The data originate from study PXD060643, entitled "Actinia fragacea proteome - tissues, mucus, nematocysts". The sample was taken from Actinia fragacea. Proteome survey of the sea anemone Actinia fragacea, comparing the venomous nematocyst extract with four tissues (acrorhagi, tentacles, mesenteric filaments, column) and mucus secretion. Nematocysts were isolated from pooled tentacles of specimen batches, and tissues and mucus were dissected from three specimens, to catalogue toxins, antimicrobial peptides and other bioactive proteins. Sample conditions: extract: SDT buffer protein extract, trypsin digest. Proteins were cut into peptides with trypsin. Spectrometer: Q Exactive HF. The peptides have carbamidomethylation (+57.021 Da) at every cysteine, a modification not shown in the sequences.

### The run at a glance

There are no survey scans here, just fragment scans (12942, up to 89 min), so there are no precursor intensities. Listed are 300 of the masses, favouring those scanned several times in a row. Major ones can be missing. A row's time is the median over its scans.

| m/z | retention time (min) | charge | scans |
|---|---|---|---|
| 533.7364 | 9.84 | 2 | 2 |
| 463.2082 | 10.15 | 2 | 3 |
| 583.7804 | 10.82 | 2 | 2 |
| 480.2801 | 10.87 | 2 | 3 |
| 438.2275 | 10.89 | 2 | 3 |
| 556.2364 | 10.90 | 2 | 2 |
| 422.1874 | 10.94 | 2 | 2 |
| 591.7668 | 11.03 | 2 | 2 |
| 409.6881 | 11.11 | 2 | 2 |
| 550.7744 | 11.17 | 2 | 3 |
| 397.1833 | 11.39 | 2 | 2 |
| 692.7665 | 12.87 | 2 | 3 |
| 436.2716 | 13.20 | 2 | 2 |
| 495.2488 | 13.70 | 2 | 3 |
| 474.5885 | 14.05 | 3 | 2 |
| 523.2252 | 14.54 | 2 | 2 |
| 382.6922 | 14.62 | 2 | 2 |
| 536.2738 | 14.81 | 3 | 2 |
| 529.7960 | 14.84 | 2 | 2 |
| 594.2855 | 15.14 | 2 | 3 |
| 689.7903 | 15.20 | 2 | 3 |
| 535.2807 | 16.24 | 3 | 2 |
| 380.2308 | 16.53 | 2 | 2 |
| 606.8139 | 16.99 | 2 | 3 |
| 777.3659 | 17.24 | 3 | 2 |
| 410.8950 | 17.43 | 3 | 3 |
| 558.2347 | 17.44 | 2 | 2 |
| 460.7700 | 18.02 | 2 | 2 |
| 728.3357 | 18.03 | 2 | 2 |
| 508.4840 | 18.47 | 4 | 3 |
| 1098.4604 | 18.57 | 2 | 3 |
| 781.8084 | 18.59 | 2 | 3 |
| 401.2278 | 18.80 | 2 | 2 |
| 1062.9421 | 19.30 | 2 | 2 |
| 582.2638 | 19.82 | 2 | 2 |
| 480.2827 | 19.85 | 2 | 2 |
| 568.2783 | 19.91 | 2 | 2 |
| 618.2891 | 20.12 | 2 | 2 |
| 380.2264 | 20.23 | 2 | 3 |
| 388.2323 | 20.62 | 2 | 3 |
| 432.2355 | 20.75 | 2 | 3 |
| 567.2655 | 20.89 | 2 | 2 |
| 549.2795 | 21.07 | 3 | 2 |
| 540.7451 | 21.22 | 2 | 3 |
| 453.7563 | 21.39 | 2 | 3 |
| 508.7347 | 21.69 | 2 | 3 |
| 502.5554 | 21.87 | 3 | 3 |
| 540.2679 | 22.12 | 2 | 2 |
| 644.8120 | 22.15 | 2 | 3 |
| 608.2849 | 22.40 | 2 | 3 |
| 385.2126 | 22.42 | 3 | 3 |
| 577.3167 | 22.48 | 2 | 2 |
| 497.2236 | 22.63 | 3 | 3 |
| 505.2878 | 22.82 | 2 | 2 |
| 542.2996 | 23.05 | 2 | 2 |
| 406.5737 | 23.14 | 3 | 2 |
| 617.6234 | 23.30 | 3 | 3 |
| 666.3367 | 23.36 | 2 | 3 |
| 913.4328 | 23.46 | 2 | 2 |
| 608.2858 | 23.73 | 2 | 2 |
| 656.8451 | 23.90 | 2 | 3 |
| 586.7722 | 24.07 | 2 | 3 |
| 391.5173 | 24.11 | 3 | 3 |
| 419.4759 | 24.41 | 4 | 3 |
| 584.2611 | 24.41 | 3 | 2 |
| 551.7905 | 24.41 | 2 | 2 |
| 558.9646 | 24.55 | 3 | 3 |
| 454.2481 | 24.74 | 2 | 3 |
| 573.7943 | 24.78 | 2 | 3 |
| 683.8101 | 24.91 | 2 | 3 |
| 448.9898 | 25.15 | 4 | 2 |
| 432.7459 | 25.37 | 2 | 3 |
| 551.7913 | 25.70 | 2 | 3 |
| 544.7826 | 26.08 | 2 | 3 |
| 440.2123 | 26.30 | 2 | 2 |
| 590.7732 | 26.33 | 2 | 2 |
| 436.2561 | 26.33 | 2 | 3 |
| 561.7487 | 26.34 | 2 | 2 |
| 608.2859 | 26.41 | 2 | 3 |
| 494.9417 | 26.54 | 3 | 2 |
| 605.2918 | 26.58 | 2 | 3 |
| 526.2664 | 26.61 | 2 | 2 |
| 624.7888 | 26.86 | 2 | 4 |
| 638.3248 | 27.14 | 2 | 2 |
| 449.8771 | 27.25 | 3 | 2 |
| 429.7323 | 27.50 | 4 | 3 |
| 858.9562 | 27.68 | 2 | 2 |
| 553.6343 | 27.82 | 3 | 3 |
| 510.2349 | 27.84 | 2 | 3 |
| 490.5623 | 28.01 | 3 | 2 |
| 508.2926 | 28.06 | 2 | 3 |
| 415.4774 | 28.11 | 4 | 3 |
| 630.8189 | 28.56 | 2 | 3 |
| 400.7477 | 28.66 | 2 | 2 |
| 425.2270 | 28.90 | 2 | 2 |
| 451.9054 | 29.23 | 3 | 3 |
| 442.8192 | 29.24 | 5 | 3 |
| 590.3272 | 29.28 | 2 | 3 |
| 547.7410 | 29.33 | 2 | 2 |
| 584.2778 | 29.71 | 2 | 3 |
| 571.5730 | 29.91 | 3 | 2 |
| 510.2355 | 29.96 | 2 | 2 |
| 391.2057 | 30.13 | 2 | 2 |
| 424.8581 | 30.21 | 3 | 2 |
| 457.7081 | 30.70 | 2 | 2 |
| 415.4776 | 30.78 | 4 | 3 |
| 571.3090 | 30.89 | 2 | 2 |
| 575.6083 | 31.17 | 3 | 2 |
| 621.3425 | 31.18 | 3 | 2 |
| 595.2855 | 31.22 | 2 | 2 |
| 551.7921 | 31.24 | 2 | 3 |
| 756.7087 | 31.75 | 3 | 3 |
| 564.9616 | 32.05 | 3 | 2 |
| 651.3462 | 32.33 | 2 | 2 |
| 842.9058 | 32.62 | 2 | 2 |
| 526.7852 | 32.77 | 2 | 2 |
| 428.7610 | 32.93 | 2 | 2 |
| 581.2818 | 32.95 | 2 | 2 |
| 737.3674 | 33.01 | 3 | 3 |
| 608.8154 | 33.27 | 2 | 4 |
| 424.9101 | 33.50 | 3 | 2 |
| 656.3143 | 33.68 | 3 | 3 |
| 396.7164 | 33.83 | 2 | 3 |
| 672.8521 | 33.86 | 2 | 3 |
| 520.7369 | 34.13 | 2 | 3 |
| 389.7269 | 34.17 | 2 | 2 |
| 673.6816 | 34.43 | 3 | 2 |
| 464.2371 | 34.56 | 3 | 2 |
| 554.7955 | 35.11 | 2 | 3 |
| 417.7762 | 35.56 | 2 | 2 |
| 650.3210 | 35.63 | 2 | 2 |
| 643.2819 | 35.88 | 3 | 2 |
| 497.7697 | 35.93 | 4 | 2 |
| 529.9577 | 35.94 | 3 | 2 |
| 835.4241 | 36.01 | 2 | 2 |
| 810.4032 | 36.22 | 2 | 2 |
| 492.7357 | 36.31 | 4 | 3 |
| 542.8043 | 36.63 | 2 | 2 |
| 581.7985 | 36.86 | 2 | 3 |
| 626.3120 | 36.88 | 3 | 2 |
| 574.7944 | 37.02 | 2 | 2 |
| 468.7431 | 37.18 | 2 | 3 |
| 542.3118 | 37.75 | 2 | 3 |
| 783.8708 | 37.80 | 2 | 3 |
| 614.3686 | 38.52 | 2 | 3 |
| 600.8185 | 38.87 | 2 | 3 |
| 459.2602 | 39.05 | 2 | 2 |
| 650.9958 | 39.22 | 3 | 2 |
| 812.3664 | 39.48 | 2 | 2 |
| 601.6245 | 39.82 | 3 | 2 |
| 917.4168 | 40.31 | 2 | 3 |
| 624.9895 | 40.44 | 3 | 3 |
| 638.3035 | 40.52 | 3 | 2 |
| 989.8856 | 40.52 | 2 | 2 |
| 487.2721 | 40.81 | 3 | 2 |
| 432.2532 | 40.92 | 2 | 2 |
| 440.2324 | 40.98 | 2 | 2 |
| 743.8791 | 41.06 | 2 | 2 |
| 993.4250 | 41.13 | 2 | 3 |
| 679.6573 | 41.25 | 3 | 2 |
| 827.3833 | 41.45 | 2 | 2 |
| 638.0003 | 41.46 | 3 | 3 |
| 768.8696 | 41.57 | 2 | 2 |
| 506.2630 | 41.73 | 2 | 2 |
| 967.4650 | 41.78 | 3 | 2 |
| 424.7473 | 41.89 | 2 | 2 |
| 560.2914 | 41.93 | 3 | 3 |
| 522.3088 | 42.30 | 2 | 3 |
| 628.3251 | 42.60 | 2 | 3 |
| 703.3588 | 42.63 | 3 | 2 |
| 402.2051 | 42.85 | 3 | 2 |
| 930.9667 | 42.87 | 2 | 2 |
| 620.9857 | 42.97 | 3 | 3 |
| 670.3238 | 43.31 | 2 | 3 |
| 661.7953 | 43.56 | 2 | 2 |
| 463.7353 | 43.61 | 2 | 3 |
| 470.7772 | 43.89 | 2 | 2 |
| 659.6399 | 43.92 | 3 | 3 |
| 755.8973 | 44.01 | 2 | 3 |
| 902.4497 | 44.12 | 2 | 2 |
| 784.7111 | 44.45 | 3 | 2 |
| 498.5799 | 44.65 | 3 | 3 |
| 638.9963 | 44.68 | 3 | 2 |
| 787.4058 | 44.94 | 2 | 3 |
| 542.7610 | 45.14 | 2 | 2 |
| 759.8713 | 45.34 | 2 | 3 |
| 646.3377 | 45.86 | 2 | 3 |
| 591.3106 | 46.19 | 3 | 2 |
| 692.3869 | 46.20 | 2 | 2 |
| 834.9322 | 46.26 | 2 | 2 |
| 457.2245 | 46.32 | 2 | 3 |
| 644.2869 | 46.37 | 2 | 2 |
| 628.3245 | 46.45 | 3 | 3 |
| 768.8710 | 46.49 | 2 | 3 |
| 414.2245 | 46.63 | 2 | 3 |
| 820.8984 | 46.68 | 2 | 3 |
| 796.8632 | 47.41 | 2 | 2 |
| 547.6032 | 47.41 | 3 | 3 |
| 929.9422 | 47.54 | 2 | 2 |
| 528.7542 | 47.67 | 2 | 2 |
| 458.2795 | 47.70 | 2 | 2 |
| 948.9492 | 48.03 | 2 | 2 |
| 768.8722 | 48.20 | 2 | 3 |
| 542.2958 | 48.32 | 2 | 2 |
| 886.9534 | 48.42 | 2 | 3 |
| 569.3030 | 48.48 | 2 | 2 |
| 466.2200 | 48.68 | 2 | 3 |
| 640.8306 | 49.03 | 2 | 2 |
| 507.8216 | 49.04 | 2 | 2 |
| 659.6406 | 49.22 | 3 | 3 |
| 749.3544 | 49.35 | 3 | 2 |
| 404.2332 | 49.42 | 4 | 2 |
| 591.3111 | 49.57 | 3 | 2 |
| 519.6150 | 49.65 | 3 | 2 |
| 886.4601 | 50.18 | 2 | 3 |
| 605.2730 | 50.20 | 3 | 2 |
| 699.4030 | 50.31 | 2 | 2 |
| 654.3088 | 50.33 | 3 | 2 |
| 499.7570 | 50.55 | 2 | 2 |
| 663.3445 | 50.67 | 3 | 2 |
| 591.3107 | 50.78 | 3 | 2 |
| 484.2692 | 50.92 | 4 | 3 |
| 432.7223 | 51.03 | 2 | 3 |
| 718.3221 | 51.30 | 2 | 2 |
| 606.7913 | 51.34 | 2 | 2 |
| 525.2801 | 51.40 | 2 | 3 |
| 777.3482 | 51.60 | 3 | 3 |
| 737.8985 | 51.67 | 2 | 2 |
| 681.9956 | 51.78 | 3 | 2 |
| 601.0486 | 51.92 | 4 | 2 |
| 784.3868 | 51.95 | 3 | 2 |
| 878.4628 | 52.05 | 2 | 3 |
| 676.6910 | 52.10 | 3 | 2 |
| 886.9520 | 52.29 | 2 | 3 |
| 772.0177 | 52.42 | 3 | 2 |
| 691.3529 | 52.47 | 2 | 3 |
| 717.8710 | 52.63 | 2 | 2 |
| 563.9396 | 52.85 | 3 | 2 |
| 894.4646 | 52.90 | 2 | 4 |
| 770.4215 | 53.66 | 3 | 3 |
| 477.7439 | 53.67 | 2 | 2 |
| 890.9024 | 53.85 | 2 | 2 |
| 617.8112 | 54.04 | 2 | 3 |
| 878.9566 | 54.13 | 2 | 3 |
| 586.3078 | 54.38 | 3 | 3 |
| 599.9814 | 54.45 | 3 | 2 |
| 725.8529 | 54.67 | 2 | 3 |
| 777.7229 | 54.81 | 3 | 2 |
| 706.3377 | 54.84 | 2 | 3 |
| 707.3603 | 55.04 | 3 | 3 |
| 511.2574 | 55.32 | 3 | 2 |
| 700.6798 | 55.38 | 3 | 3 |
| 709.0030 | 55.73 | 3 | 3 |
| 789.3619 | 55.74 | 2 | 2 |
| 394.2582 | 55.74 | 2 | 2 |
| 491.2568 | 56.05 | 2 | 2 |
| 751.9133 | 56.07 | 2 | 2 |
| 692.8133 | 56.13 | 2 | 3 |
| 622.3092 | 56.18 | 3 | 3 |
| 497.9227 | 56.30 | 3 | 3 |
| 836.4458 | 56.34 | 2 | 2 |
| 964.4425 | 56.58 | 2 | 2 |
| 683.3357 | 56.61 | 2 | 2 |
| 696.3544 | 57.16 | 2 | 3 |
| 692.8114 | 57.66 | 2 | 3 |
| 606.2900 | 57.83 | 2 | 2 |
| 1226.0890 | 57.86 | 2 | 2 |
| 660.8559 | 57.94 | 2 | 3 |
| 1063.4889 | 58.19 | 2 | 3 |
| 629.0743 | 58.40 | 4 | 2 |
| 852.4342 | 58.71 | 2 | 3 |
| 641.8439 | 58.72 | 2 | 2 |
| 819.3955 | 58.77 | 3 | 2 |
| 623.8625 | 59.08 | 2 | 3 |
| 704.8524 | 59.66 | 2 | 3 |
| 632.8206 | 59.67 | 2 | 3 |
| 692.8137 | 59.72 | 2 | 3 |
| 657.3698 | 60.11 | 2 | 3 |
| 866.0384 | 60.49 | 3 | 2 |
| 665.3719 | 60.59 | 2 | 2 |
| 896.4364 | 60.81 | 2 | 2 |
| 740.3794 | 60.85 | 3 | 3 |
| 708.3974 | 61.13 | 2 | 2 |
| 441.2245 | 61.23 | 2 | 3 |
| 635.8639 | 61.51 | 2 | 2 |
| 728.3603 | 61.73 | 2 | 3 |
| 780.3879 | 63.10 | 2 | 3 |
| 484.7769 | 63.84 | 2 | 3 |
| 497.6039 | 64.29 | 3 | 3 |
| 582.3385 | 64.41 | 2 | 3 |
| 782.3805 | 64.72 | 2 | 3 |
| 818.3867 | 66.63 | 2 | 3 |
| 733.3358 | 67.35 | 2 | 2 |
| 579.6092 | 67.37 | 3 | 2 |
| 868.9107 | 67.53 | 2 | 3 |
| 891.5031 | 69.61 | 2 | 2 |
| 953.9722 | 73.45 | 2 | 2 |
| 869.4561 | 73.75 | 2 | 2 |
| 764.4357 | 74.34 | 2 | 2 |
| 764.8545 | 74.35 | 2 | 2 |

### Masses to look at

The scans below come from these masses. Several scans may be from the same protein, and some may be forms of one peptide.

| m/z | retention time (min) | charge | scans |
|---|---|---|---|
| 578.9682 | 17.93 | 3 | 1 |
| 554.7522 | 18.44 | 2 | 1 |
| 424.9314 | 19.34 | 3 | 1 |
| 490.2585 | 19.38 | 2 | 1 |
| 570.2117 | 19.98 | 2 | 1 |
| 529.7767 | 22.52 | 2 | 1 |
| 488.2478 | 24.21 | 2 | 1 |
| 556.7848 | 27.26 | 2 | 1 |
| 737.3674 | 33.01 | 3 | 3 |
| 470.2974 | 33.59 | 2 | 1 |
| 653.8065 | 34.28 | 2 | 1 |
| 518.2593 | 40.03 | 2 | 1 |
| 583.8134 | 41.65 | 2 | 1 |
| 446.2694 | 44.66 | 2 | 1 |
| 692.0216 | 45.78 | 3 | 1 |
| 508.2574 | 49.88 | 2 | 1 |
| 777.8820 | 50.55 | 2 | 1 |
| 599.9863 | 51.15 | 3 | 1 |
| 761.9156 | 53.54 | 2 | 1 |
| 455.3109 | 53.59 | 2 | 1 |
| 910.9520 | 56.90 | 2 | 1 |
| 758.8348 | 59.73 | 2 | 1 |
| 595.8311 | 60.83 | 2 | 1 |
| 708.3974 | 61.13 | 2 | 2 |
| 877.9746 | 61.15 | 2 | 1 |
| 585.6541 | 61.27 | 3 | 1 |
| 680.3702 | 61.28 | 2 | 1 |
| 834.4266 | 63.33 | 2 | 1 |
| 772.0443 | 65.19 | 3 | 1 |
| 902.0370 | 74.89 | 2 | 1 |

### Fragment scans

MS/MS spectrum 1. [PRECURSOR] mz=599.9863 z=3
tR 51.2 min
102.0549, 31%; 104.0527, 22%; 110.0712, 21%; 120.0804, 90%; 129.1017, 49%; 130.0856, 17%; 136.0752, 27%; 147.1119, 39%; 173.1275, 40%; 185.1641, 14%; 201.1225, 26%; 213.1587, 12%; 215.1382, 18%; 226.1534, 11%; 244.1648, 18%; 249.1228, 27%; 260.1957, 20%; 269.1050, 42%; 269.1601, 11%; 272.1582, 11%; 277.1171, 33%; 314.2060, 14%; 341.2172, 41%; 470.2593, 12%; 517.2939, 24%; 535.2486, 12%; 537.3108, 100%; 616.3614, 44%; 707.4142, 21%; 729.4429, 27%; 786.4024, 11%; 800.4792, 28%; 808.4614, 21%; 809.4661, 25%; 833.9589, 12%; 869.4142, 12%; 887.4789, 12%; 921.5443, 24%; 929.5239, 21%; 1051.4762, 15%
Suggested sequence: MHTKEELEALVQEIK, 0.99
Labelled peaks:
imm E 102.0549
imm M 104.0527
imm H 110.0712
y1-H2O+ 129.1017
y1-NH3+ 130.0856
y1+ 147.1119
y2+ 260.1957
b2+ 269.1050
LVQ internal 341.2172
LVQE internal 470.2593
y4+ 517.2939
b9++ 535.2486
y5+ 616.3614
y6+ 729.4429
y7+ 800.4792
b7+ 869.4142
y8+ 929.5239
b9-H2O+ 1051.4762

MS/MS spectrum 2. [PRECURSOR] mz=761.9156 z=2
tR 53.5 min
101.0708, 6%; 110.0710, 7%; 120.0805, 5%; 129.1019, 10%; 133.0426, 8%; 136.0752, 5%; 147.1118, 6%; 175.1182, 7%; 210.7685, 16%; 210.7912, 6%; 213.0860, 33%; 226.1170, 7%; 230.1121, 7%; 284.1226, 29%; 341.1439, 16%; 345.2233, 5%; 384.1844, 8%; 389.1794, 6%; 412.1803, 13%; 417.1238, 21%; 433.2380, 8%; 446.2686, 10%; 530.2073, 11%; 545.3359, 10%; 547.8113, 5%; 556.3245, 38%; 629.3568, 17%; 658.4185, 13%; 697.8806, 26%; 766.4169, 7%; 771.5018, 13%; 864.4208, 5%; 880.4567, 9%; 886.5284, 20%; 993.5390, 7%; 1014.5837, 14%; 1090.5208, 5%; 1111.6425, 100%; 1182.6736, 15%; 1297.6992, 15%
Suggested sequence: GAPDAPQDLIVTGIR, 0.99
Labelled peaks:
a2+ 101.0708
y1+ 175.1182
PD internal 213.0860
b3+ 226.1170
APD internal 284.1226
b4+ 341.1439
y3+ 345.2233
a5+ 384.1844
b5+ 412.1803
y4+ 446.2686
y5+ 545.3359
y10-NH3++ 547.8113
y10++ 556.3245
y6+ 658.4185
y13++ 697.8806
y7+ 771.5018
y8+ 886.5284
y9+ 1014.5837
y10+ 1111.6425
y11+ 1182.6736
y12+ 1297.6992

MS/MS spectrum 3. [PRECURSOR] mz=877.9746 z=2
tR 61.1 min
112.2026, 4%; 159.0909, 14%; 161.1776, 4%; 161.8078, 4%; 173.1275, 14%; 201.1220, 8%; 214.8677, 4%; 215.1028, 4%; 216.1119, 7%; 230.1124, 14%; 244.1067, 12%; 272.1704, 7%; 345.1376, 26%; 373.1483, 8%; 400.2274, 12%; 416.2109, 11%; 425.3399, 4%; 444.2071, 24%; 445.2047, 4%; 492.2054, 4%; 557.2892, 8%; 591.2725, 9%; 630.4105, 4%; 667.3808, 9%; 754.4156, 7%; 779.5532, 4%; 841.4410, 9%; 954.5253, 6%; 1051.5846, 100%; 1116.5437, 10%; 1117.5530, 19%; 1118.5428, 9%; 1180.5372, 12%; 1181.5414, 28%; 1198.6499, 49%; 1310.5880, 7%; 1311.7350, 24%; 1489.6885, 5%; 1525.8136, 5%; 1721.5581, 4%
Suggested sequence: TQDVIFPLSSPVAPAGR, 0.99
Labelled peaks:
LS-CO internal 173.1275
LS internal 201.1220
DV internal 215.1028
b2+ 230.1124
b3+ 345.1376
y4+ 400.2274
a4+ 416.2109
b4+ 444.2071
b5+ 557.2892
y7+ 667.3808
y8+ 754.4156
y9+ 841.4410
y10+ 954.5253
y11+ 1051.5846
y12+ 1198.6499
y13+ 1311.7350
y15+ 1525.8136

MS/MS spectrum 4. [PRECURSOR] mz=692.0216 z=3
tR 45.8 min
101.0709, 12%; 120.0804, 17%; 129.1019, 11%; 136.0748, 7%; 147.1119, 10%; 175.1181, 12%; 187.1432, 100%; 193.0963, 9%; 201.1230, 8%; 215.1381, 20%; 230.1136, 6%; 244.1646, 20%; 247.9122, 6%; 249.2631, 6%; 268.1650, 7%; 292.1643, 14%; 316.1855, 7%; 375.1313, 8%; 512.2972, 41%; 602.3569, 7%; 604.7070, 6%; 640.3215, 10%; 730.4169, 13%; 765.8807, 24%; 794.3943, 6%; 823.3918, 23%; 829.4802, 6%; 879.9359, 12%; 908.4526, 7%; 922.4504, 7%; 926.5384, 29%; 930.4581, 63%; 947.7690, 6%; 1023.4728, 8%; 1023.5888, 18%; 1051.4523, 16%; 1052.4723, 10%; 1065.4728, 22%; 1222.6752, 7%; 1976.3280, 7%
Suggested sequence: unidentified

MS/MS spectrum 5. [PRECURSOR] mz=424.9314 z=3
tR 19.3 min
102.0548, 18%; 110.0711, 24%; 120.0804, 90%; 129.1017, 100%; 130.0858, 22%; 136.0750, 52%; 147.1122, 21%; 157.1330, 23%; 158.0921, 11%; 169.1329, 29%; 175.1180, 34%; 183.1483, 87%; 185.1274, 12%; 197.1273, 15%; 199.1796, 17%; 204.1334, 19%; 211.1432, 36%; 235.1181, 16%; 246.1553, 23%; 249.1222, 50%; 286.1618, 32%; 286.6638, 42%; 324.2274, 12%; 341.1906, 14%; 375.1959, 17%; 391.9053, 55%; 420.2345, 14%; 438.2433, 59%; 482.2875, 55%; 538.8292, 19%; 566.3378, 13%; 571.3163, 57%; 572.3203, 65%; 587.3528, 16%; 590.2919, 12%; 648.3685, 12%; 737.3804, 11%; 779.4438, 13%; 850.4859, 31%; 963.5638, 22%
Suggested sequence: VPILANVKPHGK, 0.99
Labelled peaks:
imm H 110.0711
y1-H2O+ 129.1017
y1-NH3+ 130.0858
y1+ 147.1122
a2+ 169.1329
b2+ 197.1273
y2+ 204.1334
PIL internal 324.2274
y3+ 341.1906
y11+++ 391.9053
y4-H2O+ 420.2345
y4+ 438.2433
y9++ 482.2875
y10++ 538.8292
y5+ 566.3378
y11++ 587.3528
y7+ 779.4438
y8+ 850.4859
y9+ 963.5638

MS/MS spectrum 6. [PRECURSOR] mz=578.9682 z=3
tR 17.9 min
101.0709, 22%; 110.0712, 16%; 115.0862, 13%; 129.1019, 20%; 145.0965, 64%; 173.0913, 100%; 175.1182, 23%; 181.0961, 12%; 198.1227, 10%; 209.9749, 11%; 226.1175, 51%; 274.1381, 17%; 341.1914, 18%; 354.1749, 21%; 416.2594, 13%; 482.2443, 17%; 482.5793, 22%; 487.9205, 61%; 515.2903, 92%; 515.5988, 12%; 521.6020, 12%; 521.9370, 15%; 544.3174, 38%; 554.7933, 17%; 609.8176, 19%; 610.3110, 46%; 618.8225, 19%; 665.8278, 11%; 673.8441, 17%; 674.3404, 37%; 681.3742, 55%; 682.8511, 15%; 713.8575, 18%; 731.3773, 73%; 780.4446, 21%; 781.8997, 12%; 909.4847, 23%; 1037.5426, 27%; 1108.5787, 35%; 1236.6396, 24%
Suggested sequence: TATPQQAQEVHQQLR, 0.99
Labelled peaks:
imm Q 101.0709
imm H 110.0712
a2+ 145.0965
b2+ 173.0913
y1+ 175.1182
PQ-CO internal 198.1227
PQ internal 226.1175
b3+ 274.1381
y5++ 341.1914
PQQ internal 354.1749
y3+ 416.2594
y12+++ 487.9205
y13+++ 521.6020
y13+++ M+1 521.9370
y4+ 544.3174
y9++ 554.7933
y10-H2O++ 609.8176
y10-NH3++ 610.3110
y10++ 618.8225
y11-H2O++ 673.8441
y11-NH3++ 674.3404
y5+ 681.3742
y11++ 682.8511
y12++ 731.3773
y6+ 780.4446
y13++ 781.8997
y7+ 909.4847
y8+ 1037.5426
y9+ 1108.5787
y10+ 1236.6396

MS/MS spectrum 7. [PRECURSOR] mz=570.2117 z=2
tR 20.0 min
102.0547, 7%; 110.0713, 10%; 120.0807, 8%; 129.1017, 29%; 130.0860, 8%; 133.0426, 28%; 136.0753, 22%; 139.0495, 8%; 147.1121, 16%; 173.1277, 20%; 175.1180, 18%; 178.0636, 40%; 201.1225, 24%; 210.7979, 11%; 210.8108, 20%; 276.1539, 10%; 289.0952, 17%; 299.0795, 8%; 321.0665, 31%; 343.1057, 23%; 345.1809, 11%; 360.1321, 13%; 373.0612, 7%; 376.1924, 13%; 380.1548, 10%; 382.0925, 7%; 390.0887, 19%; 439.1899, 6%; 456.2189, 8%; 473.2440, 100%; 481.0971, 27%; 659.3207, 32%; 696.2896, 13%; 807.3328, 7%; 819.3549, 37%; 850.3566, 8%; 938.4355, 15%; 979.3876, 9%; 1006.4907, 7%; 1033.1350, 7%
Suggested sequence: CCCWPSGGR, 0.99
Labelled peaks:
a1+ 133.0426
y1+ 175.1180
b2+ 321.0665
y4+ 376.1924
y5-NH3+ 456.2189
y5+ 473.2440
b3+ 481.0971
y6+ 659.3207
y7+ 819.3549
y8+ 979.3876

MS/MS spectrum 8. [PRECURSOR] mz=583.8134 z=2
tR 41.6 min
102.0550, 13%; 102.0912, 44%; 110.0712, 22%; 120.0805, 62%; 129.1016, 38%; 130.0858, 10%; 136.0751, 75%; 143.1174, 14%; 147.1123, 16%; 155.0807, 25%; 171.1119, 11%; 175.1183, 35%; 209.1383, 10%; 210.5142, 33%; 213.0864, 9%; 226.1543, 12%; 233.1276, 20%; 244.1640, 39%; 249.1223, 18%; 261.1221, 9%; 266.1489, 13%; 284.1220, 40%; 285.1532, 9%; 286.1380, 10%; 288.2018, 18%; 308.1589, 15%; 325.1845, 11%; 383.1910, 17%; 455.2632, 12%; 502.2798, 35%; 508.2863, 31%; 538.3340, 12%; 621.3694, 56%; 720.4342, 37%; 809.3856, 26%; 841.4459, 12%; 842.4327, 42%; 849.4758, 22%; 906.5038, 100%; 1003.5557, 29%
Suggested sequence: YPGEVLYVAR, 0.99
Labelled peaks:
imm E 102.0550
imm Y 136.0751
VA-CO internal 143.1174
PG internal 155.0807
VA internal 171.1119
y1+ 175.1183
a2+ 233.1276
b2+ 261.1221
PGE internal 284.1220
GEV internal 286.1380
PGEV internal 383.1910
y9++ 502.2798
y4+ 508.2863
y5+ 621.3694
y6+ 720.4342
y7+ 849.4758
y8+ 906.5038
y9+ 1003.5557

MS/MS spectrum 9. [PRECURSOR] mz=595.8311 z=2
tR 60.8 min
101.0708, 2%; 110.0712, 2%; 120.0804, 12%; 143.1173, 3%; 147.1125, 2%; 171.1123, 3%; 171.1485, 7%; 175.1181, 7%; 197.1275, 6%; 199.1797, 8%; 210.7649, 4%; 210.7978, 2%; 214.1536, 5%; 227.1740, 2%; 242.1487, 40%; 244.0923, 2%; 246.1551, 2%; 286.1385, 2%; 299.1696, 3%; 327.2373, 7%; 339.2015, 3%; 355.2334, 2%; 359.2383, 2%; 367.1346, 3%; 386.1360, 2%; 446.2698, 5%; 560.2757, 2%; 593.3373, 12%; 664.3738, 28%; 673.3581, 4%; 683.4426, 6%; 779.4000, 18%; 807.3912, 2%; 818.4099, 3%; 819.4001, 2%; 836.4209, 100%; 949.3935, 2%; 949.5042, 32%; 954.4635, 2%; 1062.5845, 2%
Suggested sequence: AGLIGDAFSLAR, 0.99
Labelled peaks:
a2+ 101.0708
imm F 120.0804
GL-CO internal 143.1173
GL internal 171.1123
y1+ 175.1181
LI-CO internal 199.1797
a3+ 214.1536
LI internal 227.1740
b3+ 242.1487
GDA internal 244.0923
y2+ 246.1551
IGD internal 286.1385
a4+ 327.2373
b4+ 355.2334
y3+ 359.2383
y4+ 446.2698
y5+ 593.3373
y6+ 664.3738
y7+ 779.4000
y8-H2O+ 818.4099
y8-NH3+ 819.4001
y8+ 836.4209
y9+ 949.5042
y10+ 1062.5845

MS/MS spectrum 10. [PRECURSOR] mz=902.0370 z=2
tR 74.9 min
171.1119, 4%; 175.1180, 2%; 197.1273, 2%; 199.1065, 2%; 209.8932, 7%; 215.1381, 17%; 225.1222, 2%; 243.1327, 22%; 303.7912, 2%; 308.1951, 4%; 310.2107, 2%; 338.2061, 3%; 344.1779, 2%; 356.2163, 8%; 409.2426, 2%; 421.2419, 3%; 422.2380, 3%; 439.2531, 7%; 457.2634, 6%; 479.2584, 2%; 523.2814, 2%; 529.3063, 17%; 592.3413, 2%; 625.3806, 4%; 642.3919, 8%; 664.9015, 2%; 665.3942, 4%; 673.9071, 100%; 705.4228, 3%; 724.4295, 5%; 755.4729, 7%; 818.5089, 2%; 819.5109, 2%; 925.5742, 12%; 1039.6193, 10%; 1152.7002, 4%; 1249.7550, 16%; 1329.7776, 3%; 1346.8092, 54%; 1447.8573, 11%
Suggested sequence: ELITPPLNGLILPGVTR, 0.99
Labelled peaks:
GL internal 171.1119
y1+ 175.1180
TP internal 199.1065
a2+ 215.1381
b2-H2O+ 225.1222
b2+ 243.1327
PPL internal 308.1951
b3-H2O+ 338.2061
b3+ 356.2163
ITPP internal 409.2426
PPLN internal 422.2380
b4-H2O+ 439.2531
b4+ 457.2634
PPLNG internal 479.2584
y5+ 529.3063
PPLNGL internal 592.3413
y12++ 625.3806
y6+ 642.3919
y13-H2O++ 664.9015
y13-NH3++ 665.3942
y13++ 673.9071
y14++ 724.4295
y7+ 755.4729
y9+ 925.5742
y10+ 1039.6193
y11+ 1152.7002
y12+ 1249.7550
y13-NH3+ 1329.7776
y13+ 1346.8092
y14+ 1447.8573

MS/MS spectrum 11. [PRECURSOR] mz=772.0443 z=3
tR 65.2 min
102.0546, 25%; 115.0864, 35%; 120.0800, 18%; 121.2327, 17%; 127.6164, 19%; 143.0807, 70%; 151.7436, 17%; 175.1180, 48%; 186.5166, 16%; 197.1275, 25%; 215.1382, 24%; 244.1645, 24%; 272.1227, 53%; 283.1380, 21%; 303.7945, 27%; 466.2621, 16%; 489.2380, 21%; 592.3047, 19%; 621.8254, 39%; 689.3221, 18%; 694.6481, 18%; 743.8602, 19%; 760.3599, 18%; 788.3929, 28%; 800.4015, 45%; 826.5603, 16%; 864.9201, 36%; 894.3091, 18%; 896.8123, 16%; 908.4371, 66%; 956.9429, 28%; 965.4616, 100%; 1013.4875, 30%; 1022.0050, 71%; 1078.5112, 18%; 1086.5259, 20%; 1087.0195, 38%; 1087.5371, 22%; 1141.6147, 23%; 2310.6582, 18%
Suggested sequence: AAELNSELEDLRNQLEQADR, 0.99
Labelled peaks:
imm E 102.0546
a2+ 115.0864
b2+ 143.0807
y1+ 175.1180
b3+ 272.1227
y4+ 489.2380
y10++ 621.8254
y12++ 743.8602
y13++ 800.4015
y14++ 864.9201
y15++ 908.4371
y16-NH3++ 956.9429
y16++ 965.4616
y17-NH3++ 1013.4875
y17++ 1022.0050
y18++ 1086.5259
y18++ M+1 1087.0195

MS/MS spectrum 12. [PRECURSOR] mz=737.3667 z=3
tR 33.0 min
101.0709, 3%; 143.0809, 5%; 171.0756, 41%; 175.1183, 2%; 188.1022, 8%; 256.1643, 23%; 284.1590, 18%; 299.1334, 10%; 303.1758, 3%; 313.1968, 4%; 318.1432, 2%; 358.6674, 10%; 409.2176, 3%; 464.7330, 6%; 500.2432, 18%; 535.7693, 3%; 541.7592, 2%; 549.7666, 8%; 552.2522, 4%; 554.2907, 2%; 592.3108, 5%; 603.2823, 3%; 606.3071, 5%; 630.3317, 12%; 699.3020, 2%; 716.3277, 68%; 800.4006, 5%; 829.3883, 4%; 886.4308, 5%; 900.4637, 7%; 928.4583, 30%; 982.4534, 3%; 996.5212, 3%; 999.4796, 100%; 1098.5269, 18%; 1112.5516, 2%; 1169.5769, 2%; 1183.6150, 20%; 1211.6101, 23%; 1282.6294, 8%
Suggested sequence: VGRP[Oxidation]GFP[Oxidation]GQP[Oxidation]GIP[Oxidation]GIP[Oxidation]GNEGAR, 0.70
Labelled peaks:
imm Q 101.0709
P[Oxidation]G-CO internal 143.0809
P[Oxidation]G internal 171.0756
y1+ 175.1183
P[Oxidation]GI internal 284.1590
P[Oxidation]GQ internal 299.1334
y3+ 303.1758
b3+ 313.1968
P[Oxidation]GF internal 318.1432
y7++ 358.6674
b4-NH3+ 409.2176
b9++ 464.7330
y10++ 500.2432
b11++ 549.7666
y6+ 603.2823
b12++ 606.3071
b6+ 630.3317
y7-NH3+ 699.3020
y7+ 716.3277
b8+ 800.4006
y9+ 886.4308
a9+ 900.4637
b9+ 928.4583
y10-NH3+ 982.4534
y10+ 999.4796
b11+ 1098.5269
y12+ 1169.5769
a12+ 1183.6150
b12+ 1211.6101
y13+ 1282.6294

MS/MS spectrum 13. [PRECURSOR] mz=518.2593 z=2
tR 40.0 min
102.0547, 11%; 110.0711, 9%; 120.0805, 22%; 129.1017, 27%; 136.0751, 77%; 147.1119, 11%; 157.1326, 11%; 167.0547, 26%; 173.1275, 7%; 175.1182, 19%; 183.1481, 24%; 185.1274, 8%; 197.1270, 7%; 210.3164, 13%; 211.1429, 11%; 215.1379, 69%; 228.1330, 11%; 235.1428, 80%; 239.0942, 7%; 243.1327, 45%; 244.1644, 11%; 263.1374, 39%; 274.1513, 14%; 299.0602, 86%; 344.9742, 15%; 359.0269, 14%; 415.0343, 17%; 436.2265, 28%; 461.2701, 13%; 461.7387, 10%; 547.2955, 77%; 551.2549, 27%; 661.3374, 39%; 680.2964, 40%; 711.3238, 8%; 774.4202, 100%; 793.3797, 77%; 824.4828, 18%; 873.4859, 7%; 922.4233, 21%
Suggested sequence: LEIEDFNR, 0.99
Labelled peaks:
imm E 102.0547
imm F 120.0805
y1+ 175.1182
a2+ 215.1379
b2+ 243.1327
y3+ 436.2265
y4+ 551.2549
y5+ 680.2964
y6+ 793.3797
y7+ 922.4233

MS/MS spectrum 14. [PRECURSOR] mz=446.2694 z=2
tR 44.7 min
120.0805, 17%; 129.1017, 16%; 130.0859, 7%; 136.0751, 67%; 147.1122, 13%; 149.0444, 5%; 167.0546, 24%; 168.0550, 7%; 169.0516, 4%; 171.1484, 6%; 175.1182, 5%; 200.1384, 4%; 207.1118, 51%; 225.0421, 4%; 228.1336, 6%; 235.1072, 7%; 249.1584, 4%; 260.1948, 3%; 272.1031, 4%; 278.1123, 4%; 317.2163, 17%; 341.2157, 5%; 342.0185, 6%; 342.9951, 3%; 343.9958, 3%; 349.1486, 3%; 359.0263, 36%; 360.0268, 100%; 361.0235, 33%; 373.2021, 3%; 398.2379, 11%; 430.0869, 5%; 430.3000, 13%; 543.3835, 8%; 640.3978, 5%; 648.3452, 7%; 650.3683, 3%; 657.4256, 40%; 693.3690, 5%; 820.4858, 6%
Suggested sequence: AYNLLGIK, 0.99
Labelled peaks:
y1-H2O+ 129.1017
y1-NH3+ 130.0859
imm Y 136.0751
y1+ 147.1122
NL-CO internal 200.1384
a2+ 207.1118
NL internal 228.1336
b2+ 235.1072
y2+ 260.1948
YN internal 278.1123
y3+ 317.2163
NLL internal 341.2157
b3+ 349.1486
NLLG internal 398.2379
y4+ 430.3000
y5+ 543.3835
y6-NH3+ 640.3978
y6+ 657.4256
y7+ 820.4858

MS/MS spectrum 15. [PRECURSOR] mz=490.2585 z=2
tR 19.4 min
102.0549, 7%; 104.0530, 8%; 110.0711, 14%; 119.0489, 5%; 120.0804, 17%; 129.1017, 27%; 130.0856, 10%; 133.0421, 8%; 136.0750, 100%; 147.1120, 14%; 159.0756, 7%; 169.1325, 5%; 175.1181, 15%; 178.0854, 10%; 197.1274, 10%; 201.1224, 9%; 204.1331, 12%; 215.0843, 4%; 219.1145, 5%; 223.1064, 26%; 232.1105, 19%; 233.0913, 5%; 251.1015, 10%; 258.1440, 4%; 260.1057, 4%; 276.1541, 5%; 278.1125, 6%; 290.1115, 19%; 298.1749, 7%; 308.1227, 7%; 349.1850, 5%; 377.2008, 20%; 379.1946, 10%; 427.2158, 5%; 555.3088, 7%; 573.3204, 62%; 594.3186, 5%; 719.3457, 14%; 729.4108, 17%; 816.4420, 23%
Suggested sequence: YSGVPVTEK, 0.99
Labelled peaks:
imm E 102.0549
y1-H2O+ 129.1017
y1-NH3+ 130.0856
imm Y 136.0750
y1+ 147.1120
VP-CO internal 169.1325
VP internal 197.1274
VT internal 201.1224
a2+ 223.1064
b2-H2O+ 233.0913
b2+ 251.1015
y2-H2O+ 258.1440
y2+ 276.1541
b3-H2O+ 290.1115
PVT internal 298.1749
b3+ 308.1227
y3+ 377.2008
PVTE internal 427.2158
y5-H2O+ 555.3088
y5+ 573.3204
y7+ 729.4108
y8+ 816.4420

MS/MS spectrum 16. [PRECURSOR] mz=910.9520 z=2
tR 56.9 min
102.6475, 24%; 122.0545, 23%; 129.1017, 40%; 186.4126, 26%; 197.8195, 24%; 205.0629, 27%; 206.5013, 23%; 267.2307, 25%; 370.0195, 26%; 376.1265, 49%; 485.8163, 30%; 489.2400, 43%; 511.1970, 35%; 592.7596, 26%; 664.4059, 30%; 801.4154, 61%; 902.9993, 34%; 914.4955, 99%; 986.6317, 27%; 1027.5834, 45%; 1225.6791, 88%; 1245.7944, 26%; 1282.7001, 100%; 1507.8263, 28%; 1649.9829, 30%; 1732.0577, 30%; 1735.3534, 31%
Suggested sequence: M[Oxidation]GGNYGPTILAQLNAER, 0.99
Labelled peaks:
b2+ 205.0629
b4+ 376.1265
y4+ 489.2400
y7+ 801.4154
y8+ 914.4955
y9+ 1027.5834
y11+ 1225.6791
y12+ 1282.7001

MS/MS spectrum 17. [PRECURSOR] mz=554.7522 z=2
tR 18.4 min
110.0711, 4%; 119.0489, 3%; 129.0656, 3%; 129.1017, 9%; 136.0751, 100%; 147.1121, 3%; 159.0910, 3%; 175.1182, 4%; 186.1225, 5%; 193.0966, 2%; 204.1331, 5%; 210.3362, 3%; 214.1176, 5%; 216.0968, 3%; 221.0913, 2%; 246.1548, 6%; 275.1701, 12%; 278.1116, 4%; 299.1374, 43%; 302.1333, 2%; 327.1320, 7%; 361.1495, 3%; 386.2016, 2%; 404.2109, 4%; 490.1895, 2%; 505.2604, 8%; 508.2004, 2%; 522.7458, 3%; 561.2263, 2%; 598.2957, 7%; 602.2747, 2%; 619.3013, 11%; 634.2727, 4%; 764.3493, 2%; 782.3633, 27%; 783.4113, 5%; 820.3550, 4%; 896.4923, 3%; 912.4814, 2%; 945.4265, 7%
Suggested sequence: YYYNTEAGK, 0.99
Labelled peaks:
AG internal 129.0656
y1-H2O+ 129.1017
imm Y 136.0751
y1+ 147.1121
y2-H2O+ 186.1225
y2+ 204.1331
NT internal 216.0968
y3+ 275.1701
YN internal 278.1116
a2+ 299.1374
TEA internal 302.1333
b2+ 327.1320
y4-H2O+ 386.2016
y4+ 404.2109
b3+ 490.1895
y5+ 505.2604
YNTE internal 508.2004
y6-NH3+ 602.2747
y6+ 619.3013
y7-H2O+ 764.3493
y7+ 782.3633
y8+ 945.4265

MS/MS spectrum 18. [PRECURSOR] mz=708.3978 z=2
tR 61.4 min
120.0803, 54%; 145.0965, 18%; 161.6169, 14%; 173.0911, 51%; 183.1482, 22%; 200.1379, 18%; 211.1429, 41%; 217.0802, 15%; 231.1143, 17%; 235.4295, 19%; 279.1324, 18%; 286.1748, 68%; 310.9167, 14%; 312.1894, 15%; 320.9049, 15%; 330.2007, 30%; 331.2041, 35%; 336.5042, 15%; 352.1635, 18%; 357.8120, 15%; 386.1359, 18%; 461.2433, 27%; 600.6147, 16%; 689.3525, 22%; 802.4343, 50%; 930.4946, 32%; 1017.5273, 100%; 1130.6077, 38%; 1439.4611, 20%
Suggested sequence: TALLSQILDQSAR, 0.99
Labelled peaks:
a2+ 145.0965
b2+ 173.0911
b3+ 286.1748
y4+ 461.2433
y6+ 689.3525
y7+ 802.4343
y8+ 930.4946
y9+ 1017.5273
y10+ 1130.6077

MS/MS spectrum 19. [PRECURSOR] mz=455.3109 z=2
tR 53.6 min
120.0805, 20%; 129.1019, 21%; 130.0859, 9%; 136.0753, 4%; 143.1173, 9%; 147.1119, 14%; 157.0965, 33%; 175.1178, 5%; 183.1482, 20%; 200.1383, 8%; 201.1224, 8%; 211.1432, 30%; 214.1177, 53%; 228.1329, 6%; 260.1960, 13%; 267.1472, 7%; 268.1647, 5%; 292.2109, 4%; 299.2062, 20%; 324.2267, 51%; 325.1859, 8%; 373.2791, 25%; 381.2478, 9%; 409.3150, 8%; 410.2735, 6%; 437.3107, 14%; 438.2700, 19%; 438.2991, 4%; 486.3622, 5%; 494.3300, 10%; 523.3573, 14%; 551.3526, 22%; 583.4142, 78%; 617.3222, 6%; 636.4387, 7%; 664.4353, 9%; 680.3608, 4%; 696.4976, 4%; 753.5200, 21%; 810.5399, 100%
Suggested sequence: VGGLPILLK, 0.99
Labelled peaks:
a2+ 129.1019
y1-NH3+ 130.0859
y1+ 147.1119
b2+ 157.0965
LP-CO internal 183.1482
LP internal 211.1432
b3+ 214.1177
GGL internal 228.1329
y2+ 260.1960
GLP internal 268.1647
y5++ 292.2109
LPI internal 324.2267
GGLP internal 325.1859
y3+ 373.2791
GLPI internal 381.2478
LPIL internal 437.3107
y4+ 486.3622
y5+ 583.4142
y6+ 696.4976
y7+ 753.5200
y8+ 810.5399

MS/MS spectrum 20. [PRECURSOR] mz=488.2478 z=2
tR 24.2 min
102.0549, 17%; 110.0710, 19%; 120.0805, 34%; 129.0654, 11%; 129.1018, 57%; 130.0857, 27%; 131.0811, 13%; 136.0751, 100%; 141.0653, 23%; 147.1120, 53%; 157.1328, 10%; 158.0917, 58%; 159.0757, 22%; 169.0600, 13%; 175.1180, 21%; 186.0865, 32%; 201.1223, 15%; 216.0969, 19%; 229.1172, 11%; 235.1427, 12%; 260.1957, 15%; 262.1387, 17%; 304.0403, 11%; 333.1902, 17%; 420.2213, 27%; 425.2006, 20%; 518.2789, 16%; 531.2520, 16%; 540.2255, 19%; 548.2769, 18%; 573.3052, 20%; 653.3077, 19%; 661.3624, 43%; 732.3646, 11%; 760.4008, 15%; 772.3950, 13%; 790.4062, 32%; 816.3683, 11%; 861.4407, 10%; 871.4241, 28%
Suggested sequence: NAELQSWK, 0.99
Labelled peaks:
imm E 102.0549
y1-H2O+ 129.1018
y1-NH3+ 130.0857
y1+ 147.1120
a2+ 158.0917
b2-NH3+ 169.0600
b2+ 186.0865
y2+ 333.1902
y3+ 420.2213
y4-NH3+ 531.2520
y4+ 548.2769
y5+ 661.3624
y6-H2O+ 772.3950
y6+ 790.4062
y7+ 861.4407

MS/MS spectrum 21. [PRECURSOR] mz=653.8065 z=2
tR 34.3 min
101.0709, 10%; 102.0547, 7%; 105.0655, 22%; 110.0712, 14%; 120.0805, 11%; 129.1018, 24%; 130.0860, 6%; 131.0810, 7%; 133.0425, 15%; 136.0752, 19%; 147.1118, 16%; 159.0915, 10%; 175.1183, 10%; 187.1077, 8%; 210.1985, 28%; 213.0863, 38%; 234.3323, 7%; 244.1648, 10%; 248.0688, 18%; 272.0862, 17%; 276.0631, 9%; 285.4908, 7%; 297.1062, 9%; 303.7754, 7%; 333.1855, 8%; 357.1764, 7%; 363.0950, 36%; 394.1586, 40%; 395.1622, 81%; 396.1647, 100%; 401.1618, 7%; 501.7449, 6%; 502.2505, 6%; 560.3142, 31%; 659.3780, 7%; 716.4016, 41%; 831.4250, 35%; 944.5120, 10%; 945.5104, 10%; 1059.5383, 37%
Suggested sequence: SCDLDGVGGISAR, 0.99
Labelled peaks:
imm C(cam) 133.0425
y1+ 175.1183
b2+ 248.0688
y3+ 333.1855
b3+ 363.0950
DLDG internal 401.1618
y6+ 560.3142
y7+ 659.3780
y8+ 716.4016
y9+ 831.4250
y10+ 944.5120
y10+ M+1 945.5104
y11+ 1059.5383

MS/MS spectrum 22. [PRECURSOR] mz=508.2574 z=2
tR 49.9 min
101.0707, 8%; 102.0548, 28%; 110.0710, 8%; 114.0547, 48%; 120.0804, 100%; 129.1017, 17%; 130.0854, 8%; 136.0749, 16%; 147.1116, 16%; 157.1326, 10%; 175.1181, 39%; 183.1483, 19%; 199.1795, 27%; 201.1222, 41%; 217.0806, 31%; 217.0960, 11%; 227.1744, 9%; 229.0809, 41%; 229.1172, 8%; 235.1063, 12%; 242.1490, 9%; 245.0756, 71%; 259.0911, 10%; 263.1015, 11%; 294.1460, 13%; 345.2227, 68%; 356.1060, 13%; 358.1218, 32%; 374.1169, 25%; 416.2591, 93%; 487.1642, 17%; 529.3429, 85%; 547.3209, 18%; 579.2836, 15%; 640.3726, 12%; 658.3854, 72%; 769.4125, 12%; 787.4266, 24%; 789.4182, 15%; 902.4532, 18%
Suggested sequence: [Acetyl]-ADEELAGLR, 0.99
Labelled peaks:
imm E 102.0548
b1+ 114.0547
y1+ 175.1181
DE-CO internal 217.0806
b2+ 229.0809
LAG internal 242.1490
DE internal 245.0756
EE internal 259.0911
y3+ 345.2227
DEE-H2O internal 356.1060
b3+ 358.1218
DEE internal 374.1169
y4+ 416.2591
b4+ 487.1642
y5+ 529.3429
y6-H2O+ 640.3726
y6+ 658.3854
y7-H2O+ 769.4125
y7+ 787.4266
y8+ 902.4532

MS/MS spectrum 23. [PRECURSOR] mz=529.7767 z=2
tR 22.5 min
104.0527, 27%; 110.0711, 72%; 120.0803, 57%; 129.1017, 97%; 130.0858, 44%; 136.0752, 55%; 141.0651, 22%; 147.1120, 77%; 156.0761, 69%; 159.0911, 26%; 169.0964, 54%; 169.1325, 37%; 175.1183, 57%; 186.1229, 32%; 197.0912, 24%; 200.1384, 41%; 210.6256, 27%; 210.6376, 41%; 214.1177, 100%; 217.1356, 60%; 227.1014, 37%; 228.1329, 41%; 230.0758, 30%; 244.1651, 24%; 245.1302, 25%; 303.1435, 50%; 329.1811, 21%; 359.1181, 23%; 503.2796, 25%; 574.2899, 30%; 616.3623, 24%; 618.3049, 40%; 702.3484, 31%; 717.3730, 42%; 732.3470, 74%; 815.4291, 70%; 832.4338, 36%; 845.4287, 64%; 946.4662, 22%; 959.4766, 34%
Suggested sequence: VNLNDENIK, 0.99
Labelled peaks:
y1-H2O+ 129.1017
y1-NH3+ 130.0858
y1+ 147.1120
a2+ 186.1229
b2-NH3+ 197.0912
b2+ 214.1177
NDE internal 359.1181
y4+ 503.2796
y5+ 618.3049
y6+ 732.3470
y7+ 845.4287
y8+ 959.4766

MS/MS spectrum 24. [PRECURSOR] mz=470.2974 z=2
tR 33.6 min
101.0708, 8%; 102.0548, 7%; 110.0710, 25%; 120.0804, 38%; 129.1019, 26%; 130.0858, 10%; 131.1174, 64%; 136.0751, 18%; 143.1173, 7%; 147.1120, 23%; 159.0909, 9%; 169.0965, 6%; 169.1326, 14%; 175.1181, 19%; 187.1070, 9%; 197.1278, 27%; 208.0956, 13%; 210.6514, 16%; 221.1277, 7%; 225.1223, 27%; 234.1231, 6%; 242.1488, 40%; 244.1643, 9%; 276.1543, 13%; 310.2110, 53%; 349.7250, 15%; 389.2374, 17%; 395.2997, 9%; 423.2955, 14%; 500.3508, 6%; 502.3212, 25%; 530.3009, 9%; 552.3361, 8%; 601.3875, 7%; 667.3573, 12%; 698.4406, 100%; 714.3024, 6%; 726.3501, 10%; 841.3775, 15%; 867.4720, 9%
Suggested sequence: LQPVLIEK, 0.99
Labelled peaks:
imm Q 101.0708
imm E 102.0548
y1-H2O+ 129.1019
y1-NH3+ 130.0858
y1+ 147.1120
b2-NH3+ 225.1223
b2+ 242.1488
y2+ 276.1543
PVL internal 310.2110
y6++ 349.7250
y3+ 389.2374
PVLI internal 423.2955
y4+ 502.3212
PVLIE internal 552.3361
y5+ 601.3875
y6+ 698.4406

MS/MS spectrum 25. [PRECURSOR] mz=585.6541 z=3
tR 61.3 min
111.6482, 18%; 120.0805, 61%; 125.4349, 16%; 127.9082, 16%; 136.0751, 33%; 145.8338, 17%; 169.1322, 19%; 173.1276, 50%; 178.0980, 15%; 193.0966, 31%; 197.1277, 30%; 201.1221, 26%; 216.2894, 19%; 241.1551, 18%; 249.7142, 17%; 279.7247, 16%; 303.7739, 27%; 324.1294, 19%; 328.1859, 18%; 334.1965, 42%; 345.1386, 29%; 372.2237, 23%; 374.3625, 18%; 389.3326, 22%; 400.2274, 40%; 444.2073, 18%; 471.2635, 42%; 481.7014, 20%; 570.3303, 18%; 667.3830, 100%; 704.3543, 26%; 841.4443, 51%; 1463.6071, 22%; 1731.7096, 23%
The same neutral mass as scan 3, at another charge and at about the same time. Recurring here: that scan's b3+, b4+, y4+, y7+ and y9+.
Suggested sequence: TQDVIFPLSSPVAPAGR, 0.99
Labelled peaks:
imm F 120.0805
PV-CO internal 169.1322
LS-CO internal 173.1276
PV internal 197.1277
LS internal 201.1221
DVI internal 328.1859
y7++ 334.1965
b3+ 345.1386
y4+ 400.2274
b4+ 444.2073
y5+ 471.2635
y6+ 570.3303
y7+ 667.3830
b6+ 704.3543
y9+ 841.4443

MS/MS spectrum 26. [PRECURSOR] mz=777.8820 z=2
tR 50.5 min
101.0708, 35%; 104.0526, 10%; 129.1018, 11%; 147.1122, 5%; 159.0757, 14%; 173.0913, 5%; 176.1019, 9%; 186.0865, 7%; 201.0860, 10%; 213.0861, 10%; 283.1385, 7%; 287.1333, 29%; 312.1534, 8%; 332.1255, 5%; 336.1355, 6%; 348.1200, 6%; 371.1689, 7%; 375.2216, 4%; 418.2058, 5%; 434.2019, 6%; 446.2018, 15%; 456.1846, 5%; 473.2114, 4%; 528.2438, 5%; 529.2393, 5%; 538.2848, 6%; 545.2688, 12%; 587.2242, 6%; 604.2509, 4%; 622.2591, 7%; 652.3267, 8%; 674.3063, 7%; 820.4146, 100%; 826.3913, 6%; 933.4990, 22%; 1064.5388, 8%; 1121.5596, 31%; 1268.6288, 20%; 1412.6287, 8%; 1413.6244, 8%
Suggested sequence: TGQFGMIPANYVEK, 0.99
Labelled peaks:
imm Q 101.0708
imm M 104.0526
y1-H2O+ 129.1018
y1+ 147.1122
b2+ 159.0757
GQ internal 186.0865
PAN internal 283.1385
b3+ 287.1333
FGM internal 336.1355
y3+ 375.2216
b4+ 434.2019
PANY internal 446.2018
b5-H2O+ 473.2114
y4+ 538.2848
PANYV internal 545.2688
b6-H2O+ 604.2509
b6+ 622.2591
y5+ 652.3267
PANYVE internal 674.3063
y7+ 820.4146
y8+ 933.4990
y9+ 1064.5388
y10+ 1121.5596
y11+ 1268.6288

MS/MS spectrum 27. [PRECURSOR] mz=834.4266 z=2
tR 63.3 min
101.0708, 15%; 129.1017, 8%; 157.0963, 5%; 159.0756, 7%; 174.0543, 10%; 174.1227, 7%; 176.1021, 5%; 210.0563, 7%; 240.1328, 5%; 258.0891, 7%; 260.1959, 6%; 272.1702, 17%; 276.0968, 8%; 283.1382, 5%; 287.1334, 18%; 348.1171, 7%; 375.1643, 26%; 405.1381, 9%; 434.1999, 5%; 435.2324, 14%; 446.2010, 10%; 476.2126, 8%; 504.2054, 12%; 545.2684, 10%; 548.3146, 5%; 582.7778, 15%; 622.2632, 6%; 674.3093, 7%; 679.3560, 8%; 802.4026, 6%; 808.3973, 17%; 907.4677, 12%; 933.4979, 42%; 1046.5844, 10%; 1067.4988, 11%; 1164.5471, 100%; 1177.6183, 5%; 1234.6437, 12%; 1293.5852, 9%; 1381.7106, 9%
Compared with scan 26, the neutral mass is about 113.09 Da heavier. Recurring here: that scan's b2+, b3+, b4+ and b6+. Moved by the same mass: scan 26's y1+ to 260.1959 (y2+ here), y7+ to 933.4979 (y8+ here), y8+ to 1046.5844 (y9+ here), y9+ to 1177.6183 (y10+ here), y10+ to 1234.6437 (y11+ here).
Suggested sequence: TGQFGMIPANYVEKI, 0.99
Labelled peaks:
imm Q 101.0708
b2+ 159.0756
y2+ 260.1959
PAN internal 283.1382
b3+ 287.1334
b4+ 434.1999
PANY internal 446.2010
PANYV internal 545.2684
b6+ 622.2632
PANYVE internal 674.3093
y8+ 933.4979
y9+ 1046.5844
y10+ 1177.6183
y11+ 1234.6437
y12+ 1381.7106

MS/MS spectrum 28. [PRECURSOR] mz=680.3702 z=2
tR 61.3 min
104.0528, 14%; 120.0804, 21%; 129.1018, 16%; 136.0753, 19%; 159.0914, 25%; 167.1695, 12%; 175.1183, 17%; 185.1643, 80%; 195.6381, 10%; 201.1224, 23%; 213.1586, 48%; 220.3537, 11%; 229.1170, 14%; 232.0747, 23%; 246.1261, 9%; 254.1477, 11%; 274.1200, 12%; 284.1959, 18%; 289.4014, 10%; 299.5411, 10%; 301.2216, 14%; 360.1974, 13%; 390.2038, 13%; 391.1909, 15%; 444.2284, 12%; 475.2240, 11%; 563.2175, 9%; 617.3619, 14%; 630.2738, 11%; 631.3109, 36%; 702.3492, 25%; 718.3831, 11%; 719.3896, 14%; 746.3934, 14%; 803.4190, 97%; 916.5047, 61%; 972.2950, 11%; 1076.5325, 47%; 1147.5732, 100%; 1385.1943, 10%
Suggested sequence: VIACIGELLSER, 0.99
Labelled peaks:
y1+ 175.1183
a2+ 185.1643
LS internal 201.1224
b2+ 213.1586
AC internal 232.0747
CI-CO internal 246.1261
CI internal 274.1200
b3+ 284.1959
y3+ 391.1909
b4+ 444.2284
y5+ 617.3619
y6+ 746.3934
y7+ 803.4190
y8+ 916.5047
y9+ 1076.5325
y10+ 1147.5732

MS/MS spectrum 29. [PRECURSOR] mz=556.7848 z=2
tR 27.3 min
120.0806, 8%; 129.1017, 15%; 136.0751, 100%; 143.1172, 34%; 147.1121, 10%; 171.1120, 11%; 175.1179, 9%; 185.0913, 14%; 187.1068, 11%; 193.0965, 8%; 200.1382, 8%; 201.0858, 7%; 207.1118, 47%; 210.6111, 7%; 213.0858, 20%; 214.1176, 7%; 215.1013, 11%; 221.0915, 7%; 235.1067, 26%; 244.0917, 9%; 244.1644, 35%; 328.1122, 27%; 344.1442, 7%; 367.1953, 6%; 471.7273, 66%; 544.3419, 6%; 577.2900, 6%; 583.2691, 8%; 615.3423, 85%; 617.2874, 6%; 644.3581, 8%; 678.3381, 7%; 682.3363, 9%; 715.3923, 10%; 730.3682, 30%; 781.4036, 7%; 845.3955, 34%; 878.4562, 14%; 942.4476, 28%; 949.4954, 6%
Suggested sequence: AVPDDPETLR, 0.99
Labelled peaks:
a2+ 143.1172
b2+ 171.1120
y1+ 175.1179
PDD internal 328.1122
y8++ 471.7273
y5+ 615.3423
y6+ 730.3682
y7+ 845.3955
y8+ 942.4476

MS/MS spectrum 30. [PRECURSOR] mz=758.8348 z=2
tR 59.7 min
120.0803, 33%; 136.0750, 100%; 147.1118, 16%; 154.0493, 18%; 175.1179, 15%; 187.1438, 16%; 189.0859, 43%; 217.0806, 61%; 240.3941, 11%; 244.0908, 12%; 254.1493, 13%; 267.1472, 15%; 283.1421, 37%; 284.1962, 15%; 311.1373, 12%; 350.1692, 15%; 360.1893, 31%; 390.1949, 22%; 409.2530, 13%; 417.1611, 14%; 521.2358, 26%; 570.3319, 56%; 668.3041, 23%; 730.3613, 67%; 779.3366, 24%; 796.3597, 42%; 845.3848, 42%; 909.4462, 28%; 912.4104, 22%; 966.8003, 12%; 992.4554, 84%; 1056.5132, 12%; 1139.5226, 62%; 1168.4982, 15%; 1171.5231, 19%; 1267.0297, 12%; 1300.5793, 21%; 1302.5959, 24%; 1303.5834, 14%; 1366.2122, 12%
Suggested sequence: SEEDFIQFMNEK, 0.99
Labelled peaks:
imm F 120.0803
y1+ 147.1118
a2+ 189.0859
b2+ 217.0806
y3+ 390.1949
y4+ 521.2358
y5+ 668.3041
y6-NH3+ 779.3366
y6+ 796.3597
y7+ 909.4462
y8+ 1056.5132
y10+ 1300.5793

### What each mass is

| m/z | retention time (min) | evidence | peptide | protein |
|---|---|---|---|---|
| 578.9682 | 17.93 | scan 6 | TATPQQAQEVHQQLR | Triosephosphate isomerase (A0A6P8IS64) |
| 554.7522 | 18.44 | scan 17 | YYYNTEAGK | Actinia tenebrosa protease inhibitors (A0A6P8HC43) |
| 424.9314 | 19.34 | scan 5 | VPILANVKPHGK | dihydroxy-acid dehydratase (A0A6P8IVZ7) |
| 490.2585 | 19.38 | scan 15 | YSGVPVTEK | Glutamic acid-rich protein-like (A0A6P8HPD5) |
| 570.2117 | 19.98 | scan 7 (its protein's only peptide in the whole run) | CCCWPSGGR | Ate-SCRiP (rests on one peptide) |
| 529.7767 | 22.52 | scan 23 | VNLNDENIK | Hemicentin-1-like (A0A6P8I2Y8) |
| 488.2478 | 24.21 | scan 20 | NAELQSWK | Myosin heavy chain, striated muscle-like isoform X1 (A0A6P8IE54) |
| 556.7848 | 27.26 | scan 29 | AVPDDPETLR | LIM and SH3 domain protein Lasp-like (A0A6P8IDY0) |
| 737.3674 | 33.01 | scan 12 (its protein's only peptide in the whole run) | VGRP[Oxidation]GFP[Oxidation]GQP[Oxidation]GIP[Oxidation]GIP[Oxidation]GNEGAR (uncertain) | Collagen alpha-2(IV) chain-like (A0A6P8IPT2), if the peptide is right (rests on one peptide) |
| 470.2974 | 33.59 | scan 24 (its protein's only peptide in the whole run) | LQPVLIEK | Prefoldin subunit 5-like isoform X1 (A0A6P8HGW3) (rests on one peptide) |
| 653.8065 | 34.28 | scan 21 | SCDLDGVGGISAR | SPARC-like (A0A6P8IBH4) |
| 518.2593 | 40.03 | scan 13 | LEIEDFNR | dihydroxy-acid dehydratase (A0A6P8IVZ7) |
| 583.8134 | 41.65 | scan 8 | YPGEVLYVAR | Natterin-4-like (A0A6P8IY19) |
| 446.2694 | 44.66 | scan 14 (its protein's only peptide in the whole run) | AYNLLGIK | Immunoglobulin superfamily member 10-like (A0A6P8INL5) (rests on one peptide) |
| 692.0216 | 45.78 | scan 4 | unassigned | - |
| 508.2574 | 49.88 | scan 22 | [Acetyl]-ADEELAGLR | Programmed cell death protein 5 (A0A6P8IWM2) |
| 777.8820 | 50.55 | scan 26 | TGQFGMIPANYVEK | LIM and SH3 domain protein Lasp-like (A0A6P8IDY0) |
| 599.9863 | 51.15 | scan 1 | MHTKEELEALVQEIK | Proteasome subunit alpha type (A0A6P8IZM9) |
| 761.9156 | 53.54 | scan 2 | GAPDAPQDLIVTGIR | Hemicentin-1-like (A0A6P8I2Y8) |
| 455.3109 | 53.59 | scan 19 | VGGLPILLK | dihydroxy-acid dehydratase (A0A6P8IVZ7) |
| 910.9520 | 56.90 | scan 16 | M[Oxidation]GGNYGPTILAQLNAER | Branched-chain-amino-acid aminotransferase (A0A6P8J2J0) |
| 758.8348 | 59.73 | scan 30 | SEEDFIQFMNEK | protein disulfide-isomerase (A0A6P8IV09) |
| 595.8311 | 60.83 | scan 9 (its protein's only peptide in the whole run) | AGLIGDAFSLAR | Aminopeptidase (A0A6P8I2F1) (rests on one peptide) |
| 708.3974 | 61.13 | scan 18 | TALLSQILDQSAR | Programmed cell death protein 5 (A0A6P8IWM2) |
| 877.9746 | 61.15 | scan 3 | TQDVIFPLSSPVAPAGR | dihydroxy-acid dehydratase (A0A6P8IVZ7) |
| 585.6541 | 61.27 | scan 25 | TQDVIFPLSSPVAPAGR | dihydroxy-acid dehydratase (A0A6P8IVZ7) |
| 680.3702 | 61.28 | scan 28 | VIACIGELLSER | Triosephosphate isomerase (A0A6P8IS64) |
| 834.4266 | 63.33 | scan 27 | TGQFGMIPANYVEKI | LIM and SH3 domain protein Lasp-like (A0A6P8IDY0) |
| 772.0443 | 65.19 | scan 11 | AAELNSELEDLRNQLEQADR | Myosin heavy chain, striated muscle-like isoform X1 (A0A6P8IE54) |
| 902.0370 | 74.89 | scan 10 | ELITPPLNGLILPGVTR | Branched-chain-amino-acid aminotransferase (A0A6P8J2J0) |

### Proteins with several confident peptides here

- Scans 2 and 23: 2 peptides of Hemicentin-1-like (LOC116295559, A0A6P8I2Y8, Actinia tenebrosa). These scans cover residues 373-381 and 1459-1473 of its 2152 residues.
- Scans 3, 5, 13, 19 and 25: 4 peptides of dihydroxy-acid dehydratase (LOC116304635, A0A6P8IVZ7, Actinia tenebrosa). These scans cover residues 284-291, 296-307, 316-324 and 359-375 of its 554 residues.
- Scans 6 and 28: 2 peptides of Triosephosphate isomerase (LOC116304410, A0A6P8IS64, Actinia tenebrosa). These scans cover residues 122-133 and 174-188 of its 247 residues.
- Scans 10 and 16: 2 peptides of Branched-chain-amino-acid aminotransferase (LOC116306378, A0A6P8J2J0, Actinia tenebrosa). These scans cover residues 126-142 and 178-194 of its 232 residues.
- Scans 11 and 20: 2 peptides of Myosin heavy chain, striated muscle-like isoform X1 (LOC116299520, A0A6P8IE54, Actinia tenebrosa). These scans cover residues 1355-1362 and 1668-1687 of its 1948 residues.
- Scans 18 and 22: 2 peptides of Programmed cell death protein 5 (LOC116304731, A0A6P8IWM2, Actinia tenebrosa). These scans cover residues 2-10 and 47-59 of its 130 residues.
- Scans 26, 27 and 29: 3 peptides of LIM and SH3 domain protein Lasp-like (LOC116300074, A0A6P8IDY0, Actinia tenebrosa). These scans cover residues 99-108 and 226-240 of its 240 residues.